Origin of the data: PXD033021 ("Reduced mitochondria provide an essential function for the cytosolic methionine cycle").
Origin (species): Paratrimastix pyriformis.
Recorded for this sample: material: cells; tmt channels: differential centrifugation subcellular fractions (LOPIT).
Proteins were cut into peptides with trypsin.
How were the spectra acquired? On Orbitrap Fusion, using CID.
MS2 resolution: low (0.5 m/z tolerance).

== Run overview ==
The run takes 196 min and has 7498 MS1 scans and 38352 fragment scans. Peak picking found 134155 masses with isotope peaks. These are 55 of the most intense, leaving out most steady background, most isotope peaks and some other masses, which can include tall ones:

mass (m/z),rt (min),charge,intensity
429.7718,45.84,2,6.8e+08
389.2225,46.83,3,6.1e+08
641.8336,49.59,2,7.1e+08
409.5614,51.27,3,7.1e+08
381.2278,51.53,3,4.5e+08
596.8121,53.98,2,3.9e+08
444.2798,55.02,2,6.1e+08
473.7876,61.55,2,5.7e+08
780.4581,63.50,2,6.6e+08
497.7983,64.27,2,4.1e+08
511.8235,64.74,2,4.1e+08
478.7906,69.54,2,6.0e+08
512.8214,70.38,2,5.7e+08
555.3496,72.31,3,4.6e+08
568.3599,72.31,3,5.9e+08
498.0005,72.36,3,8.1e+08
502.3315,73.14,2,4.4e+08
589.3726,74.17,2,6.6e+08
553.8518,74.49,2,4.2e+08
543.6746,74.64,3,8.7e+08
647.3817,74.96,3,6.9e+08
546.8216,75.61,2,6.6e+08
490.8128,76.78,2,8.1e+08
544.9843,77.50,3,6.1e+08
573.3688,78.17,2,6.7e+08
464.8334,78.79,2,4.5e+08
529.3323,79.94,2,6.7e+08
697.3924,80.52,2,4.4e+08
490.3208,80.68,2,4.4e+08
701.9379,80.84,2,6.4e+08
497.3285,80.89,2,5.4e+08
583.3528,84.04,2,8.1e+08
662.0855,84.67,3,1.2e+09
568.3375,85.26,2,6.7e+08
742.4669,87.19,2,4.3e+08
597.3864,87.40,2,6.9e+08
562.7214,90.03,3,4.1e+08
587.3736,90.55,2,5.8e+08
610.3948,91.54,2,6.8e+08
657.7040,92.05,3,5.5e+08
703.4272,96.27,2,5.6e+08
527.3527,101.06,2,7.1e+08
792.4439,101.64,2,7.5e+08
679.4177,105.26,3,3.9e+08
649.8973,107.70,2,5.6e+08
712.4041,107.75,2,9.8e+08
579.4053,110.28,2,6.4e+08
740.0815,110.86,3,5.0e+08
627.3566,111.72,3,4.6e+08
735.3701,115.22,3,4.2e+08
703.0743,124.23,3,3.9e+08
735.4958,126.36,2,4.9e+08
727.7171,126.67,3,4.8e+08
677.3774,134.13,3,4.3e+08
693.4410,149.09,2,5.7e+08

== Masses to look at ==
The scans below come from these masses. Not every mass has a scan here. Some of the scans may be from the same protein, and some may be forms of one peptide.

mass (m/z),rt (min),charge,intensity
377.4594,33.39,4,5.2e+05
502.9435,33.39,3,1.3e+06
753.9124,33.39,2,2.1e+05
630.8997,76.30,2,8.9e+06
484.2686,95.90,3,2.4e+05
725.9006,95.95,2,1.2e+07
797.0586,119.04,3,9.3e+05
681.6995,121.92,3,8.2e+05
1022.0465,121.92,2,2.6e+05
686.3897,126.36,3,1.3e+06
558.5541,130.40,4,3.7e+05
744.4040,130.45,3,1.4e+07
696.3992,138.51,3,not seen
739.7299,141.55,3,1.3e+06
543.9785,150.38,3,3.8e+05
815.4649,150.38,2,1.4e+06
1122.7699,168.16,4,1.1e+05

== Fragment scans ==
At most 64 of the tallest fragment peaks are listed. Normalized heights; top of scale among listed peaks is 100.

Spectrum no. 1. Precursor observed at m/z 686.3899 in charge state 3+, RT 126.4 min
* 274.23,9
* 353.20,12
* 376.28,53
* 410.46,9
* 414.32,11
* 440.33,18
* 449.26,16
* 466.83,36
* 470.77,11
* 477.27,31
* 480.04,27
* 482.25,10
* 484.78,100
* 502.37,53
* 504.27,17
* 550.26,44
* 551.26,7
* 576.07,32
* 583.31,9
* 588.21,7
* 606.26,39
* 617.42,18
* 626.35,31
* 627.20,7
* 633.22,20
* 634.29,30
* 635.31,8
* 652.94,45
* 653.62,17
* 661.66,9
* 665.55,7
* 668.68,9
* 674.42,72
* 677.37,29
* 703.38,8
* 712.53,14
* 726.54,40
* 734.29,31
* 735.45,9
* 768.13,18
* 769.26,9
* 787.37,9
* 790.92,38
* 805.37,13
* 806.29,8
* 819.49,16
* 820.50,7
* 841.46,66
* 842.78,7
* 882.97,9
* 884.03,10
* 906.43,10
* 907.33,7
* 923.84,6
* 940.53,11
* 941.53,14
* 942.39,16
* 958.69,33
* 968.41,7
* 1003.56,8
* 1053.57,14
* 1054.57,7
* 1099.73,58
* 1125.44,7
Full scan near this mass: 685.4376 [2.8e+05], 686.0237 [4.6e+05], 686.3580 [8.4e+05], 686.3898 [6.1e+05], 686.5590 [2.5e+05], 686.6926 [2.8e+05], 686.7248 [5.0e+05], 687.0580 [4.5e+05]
Leading candidate: [+229.1629]-AIPPMSAAMPALAETK[+229.1629]
Confidence: almost certain
Protein: Eukaryotic translation initiation factor 4E type (PAPYR_12485, A0ABQ8U1T4)
Peak assignments:
376.28 → y1+
477.27 → y2+
606.26 → y3+
677.37 → y4+
958.69 → y7+
480.04 → y7++
414.32 → b2+
968.41 → b8+
484.78 → b8++
1099.73 → b9+
550.26 → b9++
634.29 → b11++
726.54 → b13++
790.92 → b14++
841.46 → b15++
588.21 → y3-H2O+
941.53 → y7-NH3+

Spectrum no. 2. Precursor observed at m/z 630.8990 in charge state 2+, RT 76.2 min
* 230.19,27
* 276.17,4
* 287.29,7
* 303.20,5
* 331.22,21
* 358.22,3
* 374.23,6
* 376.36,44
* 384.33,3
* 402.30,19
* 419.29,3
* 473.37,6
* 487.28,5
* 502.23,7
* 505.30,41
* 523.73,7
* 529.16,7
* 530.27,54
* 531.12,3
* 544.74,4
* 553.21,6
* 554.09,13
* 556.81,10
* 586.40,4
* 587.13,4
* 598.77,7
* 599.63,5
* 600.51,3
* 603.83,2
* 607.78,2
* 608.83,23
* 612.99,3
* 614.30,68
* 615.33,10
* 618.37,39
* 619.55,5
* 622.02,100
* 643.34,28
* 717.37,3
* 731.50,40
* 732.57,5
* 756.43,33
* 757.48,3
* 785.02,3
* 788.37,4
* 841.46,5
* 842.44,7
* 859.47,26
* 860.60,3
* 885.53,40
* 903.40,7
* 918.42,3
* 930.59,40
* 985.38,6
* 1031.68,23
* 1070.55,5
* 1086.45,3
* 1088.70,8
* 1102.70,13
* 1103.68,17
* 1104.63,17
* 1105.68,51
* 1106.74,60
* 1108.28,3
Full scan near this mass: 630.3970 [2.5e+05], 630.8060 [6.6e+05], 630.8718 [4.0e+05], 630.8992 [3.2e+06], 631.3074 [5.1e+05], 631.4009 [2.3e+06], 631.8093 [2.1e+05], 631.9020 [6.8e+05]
Leading candidate: [+229.1629]-TAQLIEK[+229.1629]
Confidence: almost certain
Protein: S-adenosyl-L-methionine-dependent methyltransferases superfamily protein (PAPYR_4433, A0ABQ8UN05)
Peak assignments:
376.36 → y1+
505.30 → y2+
618.37 → y3+
731.50 → y4+
859.47 → y5+
930.59 → y6+
331.22 → b1+
402.30 → b2+
530.27 → b3+
643.34 → b4+
756.43 → b5+
885.53 → b6+
358.22 → y1-H2O+
487.28 → y2-H2O+
841.46 → y5-H2O+
842.44 → y5-NH3+
384.33 → b2-H2O+
303.20 → a1+
374.23 → a2+
502.23 → a3+
622.02 → parent-H2O++
531.12 → b3+ 13C
619.55 → y3+ 13C
732.57 → y4+ 13C
757.48 → b5+ 13C
860.60 → y5+ 13C

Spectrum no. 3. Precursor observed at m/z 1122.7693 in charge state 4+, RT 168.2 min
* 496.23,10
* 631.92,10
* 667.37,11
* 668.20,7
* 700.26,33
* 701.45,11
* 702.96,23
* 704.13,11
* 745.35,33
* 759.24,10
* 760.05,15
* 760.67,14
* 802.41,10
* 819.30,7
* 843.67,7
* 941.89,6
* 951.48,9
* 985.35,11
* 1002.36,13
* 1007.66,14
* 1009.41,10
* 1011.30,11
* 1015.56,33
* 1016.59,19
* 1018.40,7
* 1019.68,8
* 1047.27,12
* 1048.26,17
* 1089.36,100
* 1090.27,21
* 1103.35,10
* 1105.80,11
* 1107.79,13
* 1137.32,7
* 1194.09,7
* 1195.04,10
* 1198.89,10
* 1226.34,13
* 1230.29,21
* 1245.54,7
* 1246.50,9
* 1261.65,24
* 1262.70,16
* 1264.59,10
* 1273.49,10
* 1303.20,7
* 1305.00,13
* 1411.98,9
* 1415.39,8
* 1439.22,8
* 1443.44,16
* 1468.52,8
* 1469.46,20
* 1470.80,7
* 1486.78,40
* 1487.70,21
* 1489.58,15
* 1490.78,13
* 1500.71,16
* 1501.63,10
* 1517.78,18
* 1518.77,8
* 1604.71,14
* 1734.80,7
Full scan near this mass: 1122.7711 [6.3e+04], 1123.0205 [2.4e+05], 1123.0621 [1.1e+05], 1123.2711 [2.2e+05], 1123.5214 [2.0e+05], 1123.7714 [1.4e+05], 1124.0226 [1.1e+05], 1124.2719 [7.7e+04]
Leading candidate: unassigned

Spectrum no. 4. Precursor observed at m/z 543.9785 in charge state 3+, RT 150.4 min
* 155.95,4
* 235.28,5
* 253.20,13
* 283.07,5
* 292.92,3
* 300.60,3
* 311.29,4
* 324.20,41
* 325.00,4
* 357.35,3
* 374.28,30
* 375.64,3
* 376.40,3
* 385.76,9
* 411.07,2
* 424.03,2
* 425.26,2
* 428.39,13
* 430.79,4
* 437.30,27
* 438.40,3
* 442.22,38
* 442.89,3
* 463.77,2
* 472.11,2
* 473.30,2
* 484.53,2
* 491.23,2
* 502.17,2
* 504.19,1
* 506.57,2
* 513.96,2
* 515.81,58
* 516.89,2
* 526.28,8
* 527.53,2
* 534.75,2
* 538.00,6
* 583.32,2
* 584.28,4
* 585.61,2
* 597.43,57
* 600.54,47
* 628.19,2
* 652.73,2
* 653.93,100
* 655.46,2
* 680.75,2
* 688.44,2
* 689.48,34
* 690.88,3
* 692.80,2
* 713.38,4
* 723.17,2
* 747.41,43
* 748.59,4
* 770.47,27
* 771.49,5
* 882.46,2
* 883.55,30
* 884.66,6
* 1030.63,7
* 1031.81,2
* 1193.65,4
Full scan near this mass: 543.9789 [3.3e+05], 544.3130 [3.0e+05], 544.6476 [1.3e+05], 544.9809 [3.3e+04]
Leading candidate: [+229.1629]-LLQEGIFYLAPH
Confidence: almost certain
Protein: S-adenosyl-L-methionine-dependent methyltransferases superfamily protein (PAPYR_4433, A0ABQ8UN05)
Peak assignments:
253.20 → y2+
324.20 → y3+
437.30 → y4+
300.60 → y5++
747.41 → y6+
374.28 → y6++
430.79 → y7++
584.28 → b3+
713.38 → b4+
770.47 → b5+
385.76 → b5++
883.55 → b6+
442.22 → b6++
1030.63 → b7+
515.81 → b7++
1193.65 → b8+
597.43 → b8++
653.93 → b9++
689.48 → b10++
428.39 → a2+
748.59 → y6+ 13C
771.49 → b5+ 13C
884.66 → b6+ 13C
1031.81 → b7+ 13C

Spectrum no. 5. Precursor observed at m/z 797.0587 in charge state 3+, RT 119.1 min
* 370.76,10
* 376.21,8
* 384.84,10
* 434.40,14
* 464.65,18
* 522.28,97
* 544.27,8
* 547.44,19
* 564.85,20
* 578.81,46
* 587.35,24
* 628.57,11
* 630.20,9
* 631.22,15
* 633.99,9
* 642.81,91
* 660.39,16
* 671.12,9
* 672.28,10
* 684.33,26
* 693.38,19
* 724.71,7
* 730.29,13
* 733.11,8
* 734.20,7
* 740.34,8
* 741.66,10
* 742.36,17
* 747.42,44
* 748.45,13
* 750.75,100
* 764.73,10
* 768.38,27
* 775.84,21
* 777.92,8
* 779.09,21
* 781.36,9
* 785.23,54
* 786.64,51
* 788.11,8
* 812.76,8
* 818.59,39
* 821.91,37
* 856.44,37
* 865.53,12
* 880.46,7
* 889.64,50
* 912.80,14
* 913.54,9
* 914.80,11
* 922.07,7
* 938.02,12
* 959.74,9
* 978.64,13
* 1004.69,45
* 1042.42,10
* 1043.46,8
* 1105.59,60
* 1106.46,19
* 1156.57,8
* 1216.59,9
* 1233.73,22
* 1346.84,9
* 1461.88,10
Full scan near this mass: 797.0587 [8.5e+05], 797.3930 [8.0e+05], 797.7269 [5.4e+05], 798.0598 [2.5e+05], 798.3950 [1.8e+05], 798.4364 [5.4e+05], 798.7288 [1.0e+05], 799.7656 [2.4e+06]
Leading candidate: [+229.1629]-AGWSHC[+57.0215]DLQTDAASLLQMR
Confidence: almost certain
Protein: Intraflagellar transport protein 80 (PAPYR_3950, A0ABQ8UN38)
Peak assignments:
434.40 → y3+
547.44 → y4+
660.39 → y5+
747.42 → y6+
818.59 → y7+
889.64 → y8+
1004.69 → y9+
1105.59 → y10+
1233.73 → y11+
1346.84 → y12+
1461.88 → y13+
587.35 → y15+++
544.27 → b3+
768.38 → b5+
384.84 → b5++
522.28 → b7++
1156.57 → b8+
578.81 → b8++
642.81 → b9++
693.38 → b10++
750.75 → b11++
786.64 → b12++
821.91 → b13++
865.53 → b14++
922.07 → b15++
978.64 → b16++
1042.42 → b17++
633.99 → b9-H2O++
856.44 → b14-H2O++
748.45 → y6+ 13C
1106.46 → y10+ 13C

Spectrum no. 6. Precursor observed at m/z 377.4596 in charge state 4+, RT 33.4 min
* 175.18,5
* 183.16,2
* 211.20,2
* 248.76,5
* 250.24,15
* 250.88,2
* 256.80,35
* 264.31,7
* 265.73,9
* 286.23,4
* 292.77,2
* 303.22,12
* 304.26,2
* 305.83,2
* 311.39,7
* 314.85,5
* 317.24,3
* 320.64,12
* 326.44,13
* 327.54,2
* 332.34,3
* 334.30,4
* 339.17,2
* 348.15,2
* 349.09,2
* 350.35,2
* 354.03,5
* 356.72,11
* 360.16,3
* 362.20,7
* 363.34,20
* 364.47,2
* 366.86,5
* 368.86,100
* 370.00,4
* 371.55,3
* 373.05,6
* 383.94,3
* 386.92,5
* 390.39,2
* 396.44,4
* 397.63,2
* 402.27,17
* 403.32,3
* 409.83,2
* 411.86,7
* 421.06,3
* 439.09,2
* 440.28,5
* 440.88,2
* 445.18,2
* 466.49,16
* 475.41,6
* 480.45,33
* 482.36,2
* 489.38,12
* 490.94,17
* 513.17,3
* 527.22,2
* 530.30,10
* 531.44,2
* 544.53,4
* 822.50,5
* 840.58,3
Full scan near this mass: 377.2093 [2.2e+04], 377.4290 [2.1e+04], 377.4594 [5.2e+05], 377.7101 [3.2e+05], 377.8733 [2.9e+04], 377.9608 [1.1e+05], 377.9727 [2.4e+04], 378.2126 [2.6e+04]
Leading candidate: [+229.1629]-C[+57.0215]HTLVHQVQR
Confidence: almost certain
Protein: S-adenosyl-L-methionine-dependent methyltransferases superfamily protein (PAPYR_4433, A0ABQ8UN05)
Peak assignments:
175.18 → y1+
303.22 → y2+
402.27 → y3+
530.30 → y4+
265.73 → y4++
334.30 → y5++
383.94 → y6++
440.28 → y7++
490.94 → y8++
527.22 → b2+
840.58 → b5+
489.38 → b6++
286.23 → y2-NH3+
480.45 → b6-H2O++
403.32 → y3+ 13C
531.44 → y4+ 13C

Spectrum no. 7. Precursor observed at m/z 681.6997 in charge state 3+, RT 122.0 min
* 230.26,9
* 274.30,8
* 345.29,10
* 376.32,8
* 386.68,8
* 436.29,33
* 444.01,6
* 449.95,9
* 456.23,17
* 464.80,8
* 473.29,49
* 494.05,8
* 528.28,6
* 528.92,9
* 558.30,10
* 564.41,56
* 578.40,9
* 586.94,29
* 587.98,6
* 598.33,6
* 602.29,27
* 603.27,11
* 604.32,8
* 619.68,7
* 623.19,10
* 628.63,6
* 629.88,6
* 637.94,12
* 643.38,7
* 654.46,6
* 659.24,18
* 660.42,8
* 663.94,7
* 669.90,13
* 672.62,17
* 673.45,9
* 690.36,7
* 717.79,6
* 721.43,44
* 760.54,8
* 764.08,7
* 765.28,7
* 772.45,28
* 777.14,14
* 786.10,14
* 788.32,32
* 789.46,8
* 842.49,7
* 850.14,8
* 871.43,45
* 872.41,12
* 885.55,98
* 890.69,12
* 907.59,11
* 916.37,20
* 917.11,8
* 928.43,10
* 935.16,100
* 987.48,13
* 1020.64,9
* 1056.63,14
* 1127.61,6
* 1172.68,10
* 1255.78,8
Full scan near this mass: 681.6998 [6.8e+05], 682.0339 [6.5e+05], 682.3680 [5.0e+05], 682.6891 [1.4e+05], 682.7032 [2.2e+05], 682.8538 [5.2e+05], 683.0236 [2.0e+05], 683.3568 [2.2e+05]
Leading candidate: [+229.1629]-SLNDLVGQAQWEQAVR
Confidence: almost certain
Protein: Intraflagellar transport protein 80 (PAPYR_3950, A0ABQ8UN38)
Peak assignments:
274.30 → y2+
345.29 → y3+
473.29 → y4+
602.29 → y5+
788.32 → y6+
916.37 → y7+
987.48 → y8+
558.30 → y9++
1172.68 → y10+
586.94 → y10++
659.24 → b4+
772.45 → b5+
871.43 → b6+
436.29 → b6++
928.43 → b7+
1056.63 → b8+
528.92 → b8++
1127.61 → b9+
564.41 → b9++
1255.78 → b10+
721.43 → b11++
786.10 → b12++
850.14 → b13++
885.55 → b14++
935.16 → b15++
456.23 → y4-NH3+
603.27 → y5+ 13C
660.42 → b4+ 13C
789.46 → y6+ 13C
872.41 → b6+ 13C

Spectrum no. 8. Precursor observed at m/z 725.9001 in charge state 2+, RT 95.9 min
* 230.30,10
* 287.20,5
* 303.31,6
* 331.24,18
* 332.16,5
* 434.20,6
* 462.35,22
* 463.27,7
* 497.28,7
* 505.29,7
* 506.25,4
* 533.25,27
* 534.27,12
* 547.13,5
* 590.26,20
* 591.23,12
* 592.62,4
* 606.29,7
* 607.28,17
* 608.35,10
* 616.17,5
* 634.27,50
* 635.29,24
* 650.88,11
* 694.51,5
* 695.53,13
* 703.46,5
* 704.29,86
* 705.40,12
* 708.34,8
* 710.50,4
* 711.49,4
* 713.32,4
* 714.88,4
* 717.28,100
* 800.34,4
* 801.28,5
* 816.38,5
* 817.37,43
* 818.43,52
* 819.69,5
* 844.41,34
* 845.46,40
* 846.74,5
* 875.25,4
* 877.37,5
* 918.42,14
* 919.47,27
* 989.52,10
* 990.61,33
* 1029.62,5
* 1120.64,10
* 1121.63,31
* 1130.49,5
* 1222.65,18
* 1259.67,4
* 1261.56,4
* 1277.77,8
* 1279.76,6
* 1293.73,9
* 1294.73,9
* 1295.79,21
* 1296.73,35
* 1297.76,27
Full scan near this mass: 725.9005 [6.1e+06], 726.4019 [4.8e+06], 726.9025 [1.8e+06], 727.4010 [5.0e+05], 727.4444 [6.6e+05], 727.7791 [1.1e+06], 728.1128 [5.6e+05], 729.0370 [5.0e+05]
Leading candidate: [+229.1629]-TMATPLPSTFR
Confidence: almost certain
Protein: S-adenosyl-L-methionine-dependent methyltransferases superfamily protein (PAPYR_4433, A0ABQ8UN05)
Peak assignments:
607.28 → y5+
817.37 → y7+
918.42 → y8+
989.52 → y9+
1120.64 → y10+
331.24 → b1+
462.35 → b2+
533.25 → b3+
634.27 → b4+
844.41 → b6+
590.26 → y5-NH3+
800.34 → y7-NH3+
616.17 → b4-H2O+
713.32 → b5-H2O+
303.31 → a1+
434.20 → a2+
505.29 → a3+
606.29 → a4+
816.38 → a6+
717.28 → parent-H2O++
463.27 → b2+ 13C
534.27 → b3+ 13C
635.29 → b4+ 13C

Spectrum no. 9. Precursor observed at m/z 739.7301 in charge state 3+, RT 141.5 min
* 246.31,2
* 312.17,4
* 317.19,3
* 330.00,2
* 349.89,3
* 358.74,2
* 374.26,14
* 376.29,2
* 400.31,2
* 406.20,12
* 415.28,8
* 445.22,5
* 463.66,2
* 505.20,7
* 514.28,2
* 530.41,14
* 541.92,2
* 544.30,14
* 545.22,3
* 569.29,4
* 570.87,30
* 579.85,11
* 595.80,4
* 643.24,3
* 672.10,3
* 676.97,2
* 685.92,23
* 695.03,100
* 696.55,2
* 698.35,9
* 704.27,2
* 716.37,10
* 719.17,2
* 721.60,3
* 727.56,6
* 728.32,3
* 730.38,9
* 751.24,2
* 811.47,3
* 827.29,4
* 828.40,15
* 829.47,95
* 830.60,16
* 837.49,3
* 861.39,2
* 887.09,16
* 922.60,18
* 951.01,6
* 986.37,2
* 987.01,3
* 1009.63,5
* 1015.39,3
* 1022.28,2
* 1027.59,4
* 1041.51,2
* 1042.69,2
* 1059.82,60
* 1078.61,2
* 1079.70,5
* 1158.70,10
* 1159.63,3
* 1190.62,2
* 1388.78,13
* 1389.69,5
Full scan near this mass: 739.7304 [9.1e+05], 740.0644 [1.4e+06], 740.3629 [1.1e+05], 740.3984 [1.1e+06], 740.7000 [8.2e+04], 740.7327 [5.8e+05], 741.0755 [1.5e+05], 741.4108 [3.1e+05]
Leading candidate: [+229.1629]-GAAWTIPTMPTMSVVAGAAR
Confidence: almost certain
Protein: Heat shock 70 kDa protein (PAPYR_5840, A0ABQ8UL59)
Peak assignments:
246.31 → y2+
317.19 → y3+
374.26 → y4+
445.22 → y5+
544.30 → y6+
730.38 → y8+
861.39 → y9+
1059.82 → y11+
530.41 → y11++
1190.62 → y12+
595.80 → y12++
1388.78 → y14+
695.03 → y14++
716.37 → b5+
829.47 → b6+
415.28 → b6++
1027.59 → b8+
1158.70 → b9+
579.85 → b9++
837.49 → b14++
887.09 → b15++
922.60 → b16++
951.01 → b17++
1022.28 → b19++
685.92 → y14-H2O++
698.35 → b5-H2O+
811.47 → b6-H2O+
1009.63 → b8-H2O+
828.40 → b14-H2O++
545.22 → y6+ 13C
830.60 → b6+ 13C
1159.63 → b9+ 13C
1389.69 → y14+ 13C

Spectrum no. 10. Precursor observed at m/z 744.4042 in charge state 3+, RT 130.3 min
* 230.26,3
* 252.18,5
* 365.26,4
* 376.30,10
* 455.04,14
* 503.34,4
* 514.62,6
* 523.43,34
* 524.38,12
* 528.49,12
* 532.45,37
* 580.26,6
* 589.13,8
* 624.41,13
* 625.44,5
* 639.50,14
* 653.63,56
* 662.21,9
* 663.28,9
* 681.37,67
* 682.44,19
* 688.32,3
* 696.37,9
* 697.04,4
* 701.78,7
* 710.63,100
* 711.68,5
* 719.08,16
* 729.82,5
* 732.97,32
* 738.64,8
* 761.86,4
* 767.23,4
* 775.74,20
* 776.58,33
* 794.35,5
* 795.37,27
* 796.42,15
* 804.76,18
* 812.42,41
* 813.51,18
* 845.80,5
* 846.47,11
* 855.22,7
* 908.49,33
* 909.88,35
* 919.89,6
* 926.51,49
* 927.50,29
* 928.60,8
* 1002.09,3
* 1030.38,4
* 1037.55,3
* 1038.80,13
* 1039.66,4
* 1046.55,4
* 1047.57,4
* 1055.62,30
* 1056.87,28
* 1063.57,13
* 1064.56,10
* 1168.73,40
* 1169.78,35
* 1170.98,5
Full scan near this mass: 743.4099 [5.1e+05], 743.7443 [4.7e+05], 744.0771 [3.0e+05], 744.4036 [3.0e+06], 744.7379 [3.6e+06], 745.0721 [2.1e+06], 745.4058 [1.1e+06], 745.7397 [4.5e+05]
Leading candidate: [+229.1629]-TTAYELFLHNMGTFK[+229.1629]
Confidence: almost certain
Protein: Eukaryotic translation initiation factor 4E type (PAPYR_12485, A0ABQ8U1T4)
Peak assignments:
376.30 → y1+
523.43 → y2+
624.41 → y3+
681.37 → y4+
812.42 → y5+
926.51 → y6+
1063.57 → y7+
532.45 → y7++
662.21 → y9++
719.08 → y10++
503.34 → b3+
795.37 → b5+
908.49 → b6+
1055.62 → b7+
528.49 → b7++
1168.73 → b8+
653.63 → b9++
710.63 → b10++
775.74 → b11++
804.76 → b12++
855.22 → b13++
794.35 → y5-H2O+
1046.55 → y7-NH3+
1037.55 → b7-H2O+
738.64 → parent-H2O+++
524.38 → y2+ 13C
625.44 → y3+ 13C
682.44 → y4+ 13C
796.42 → b5+ 13C
813.51 → y5+ 13C
927.50 → y6+ 13C
1064.56 → y7+ 13C
1169.78 → b8+ 13C

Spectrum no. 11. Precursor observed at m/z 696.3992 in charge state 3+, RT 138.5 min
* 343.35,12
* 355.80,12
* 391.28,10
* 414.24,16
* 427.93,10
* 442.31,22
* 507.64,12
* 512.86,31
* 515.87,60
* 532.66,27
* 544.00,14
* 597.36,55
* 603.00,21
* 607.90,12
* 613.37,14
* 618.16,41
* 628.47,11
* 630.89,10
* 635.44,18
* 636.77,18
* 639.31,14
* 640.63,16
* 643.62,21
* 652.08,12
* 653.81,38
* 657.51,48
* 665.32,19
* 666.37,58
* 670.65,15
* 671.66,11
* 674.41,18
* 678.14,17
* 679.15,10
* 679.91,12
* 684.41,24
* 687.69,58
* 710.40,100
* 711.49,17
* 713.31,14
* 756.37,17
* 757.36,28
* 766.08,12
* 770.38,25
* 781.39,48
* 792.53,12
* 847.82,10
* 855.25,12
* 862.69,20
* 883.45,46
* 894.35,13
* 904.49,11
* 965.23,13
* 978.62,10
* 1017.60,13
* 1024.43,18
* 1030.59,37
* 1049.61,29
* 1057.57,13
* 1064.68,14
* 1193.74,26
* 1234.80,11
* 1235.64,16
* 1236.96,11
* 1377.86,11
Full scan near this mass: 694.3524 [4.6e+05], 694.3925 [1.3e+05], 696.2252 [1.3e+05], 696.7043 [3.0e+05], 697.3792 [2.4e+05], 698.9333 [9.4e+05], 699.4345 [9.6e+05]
Relative to scan 4, the neutral mass is about 457.26 Da heavier. The peaks in common include that scan's b4+, b5+, b6+, b7+, b7++, b8+, b8++ and b9++. Shifted by that mass, divided by the ion's charge: that scan's y2+ to 710.40 (y6+ here), y3+ to 781.39 (y7+ here), y4+ to 894.35 (y8+ here), y6++ to 603.00 (y10++ here).
Leading candidate: [+229.1629]-LLQEGIFYLAPHLSTR
Confidence: almost certain
Protein: S-adenosyl-L-methionine-dependent methyltransferases superfamily protein (PAPYR_4433, A0ABQ8UN05)
Peak assignments:
613.37 → y5+
710.40 → y6+
355.80 → y6++
781.39 → y7+
391.28 → y7++
894.35 → y8+
1057.57 → y9+
603.00 → y10++
687.69 → y12++
343.35 → b1+
713.31 → b4+
770.38 → b5+
883.45 → b6+
1030.59 → b7+
515.87 → b7++
1193.74 → b8+
597.36 → b8++
653.81 → b9++
1377.86 → b10+
711.49 → y6+ 13C

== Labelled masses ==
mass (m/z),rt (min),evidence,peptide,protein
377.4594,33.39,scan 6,[+229.1629]-C[+57.0215]HTLVHQVQR,S-adenosyl-L-methionine-dependent methyltransferases superfamily protein (A0ABQ8UN05)
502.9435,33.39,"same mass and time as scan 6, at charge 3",[+229.1629]-C[+57.0215]HTLVHQVQR,S-adenosyl-L-methionine-dependent methyltransferases superfamily protein (A0ABQ8UN05)
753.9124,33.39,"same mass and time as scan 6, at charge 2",[+229.1629]-C[+57.0215]HTLVHQVQR,S-adenosyl-L-methionine-dependent methyltransferases superfamily protein (A0ABQ8UN05)
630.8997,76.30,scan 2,[+229.1629]-TAQLIEK[+229.1629],S-adenosyl-L-methionine-dependent methyltransferases superfamily protein (A0ABQ8UN05)
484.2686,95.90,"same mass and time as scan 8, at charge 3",[+229.1629]-TMATPLPSTFR,S-adenosyl-L-methionine-dependent methyltransferases superfamily protein (A0ABQ8UN05)
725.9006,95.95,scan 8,[+229.1629]-TMATPLPSTFR,S-adenosyl-L-methionine-dependent methyltransferases superfamily protein (A0ABQ8UN05)
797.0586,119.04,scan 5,[+229.1629]-AGWSHC[+57.0215]DLQTDAASLLQMR,Intraflagellar transport protein 80 (A0ABQ8UN38)
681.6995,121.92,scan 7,[+229.1629]-SLNDLVGQAQWEQAVR,Intraflagellar transport protein 80 (A0ABQ8UN38)
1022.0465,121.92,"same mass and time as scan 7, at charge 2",[+229.1629]-SLNDLVGQAQWEQAVR,Intraflagellar transport protein 80 (A0ABQ8UN38)
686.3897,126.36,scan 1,[+229.1629]-AIPPMSAAMPALAETK[+229.1629],Eukaryotic translation initiation factor 4E type (A0ABQ8U1T4)
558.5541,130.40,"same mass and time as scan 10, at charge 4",[+229.1629]-TTAYELFLHNMGTFK[+229.1629],Eukaryotic translation initiation factor 4E type (A0ABQ8U1T4)
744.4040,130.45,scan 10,[+229.1629]-TTAYELFLHNMGTFK[+229.1629],Eukaryotic translation initiation factor 4E type (A0ABQ8U1T4)
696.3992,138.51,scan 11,[+229.1629]-LLQEGIFYLAPHLSTR,S-adenosyl-L-methionine-dependent methyltransferases superfamily protein (A0ABQ8UN05)
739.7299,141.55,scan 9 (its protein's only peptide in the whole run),[+229.1629]-GAAWTIPTMPTMSVVAGAAR,Heat shock 70 kDa protein (A0ABQ8UL59) (rests on one peptide)
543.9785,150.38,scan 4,[+229.1629]-LLQEGIFYLAPH,S-adenosyl-L-methionine-dependent methyltransferases superfamily protein (A0ABQ8UN05)
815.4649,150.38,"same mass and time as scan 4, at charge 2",[+229.1629]-LLQEGIFYLAPH,S-adenosyl-L-methionine-dependent methyltransferases superfamily protein (A0ABQ8UN05)
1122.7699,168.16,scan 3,unknown,-

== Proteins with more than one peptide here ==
- Scans 1 and 10: 2 peptides of Eukaryotic translation initiation factor 4E type (PAPYR_12485, A0ABQ8U1T4). These scans cover residues 26-40 and 186-201 of its 245 residues.
- Scans 2, 4, 6, 8 and 11: 5 peptides of S-adenosyl-L-methionine-dependent methyltransferases superfamily protein (PAPYR_4433, A0ABQ8UN05). These scans cover residues 78-88, 199-205, 229-238 and 754-769 of its 889 residues.
- Scans 5 and 7: 2 peptides of Intraflagellar transport protein 80 (PAPYR_3950, A0ABQ8UN38). These scans cover residues 311-329 and 682-697 of its 871 residues.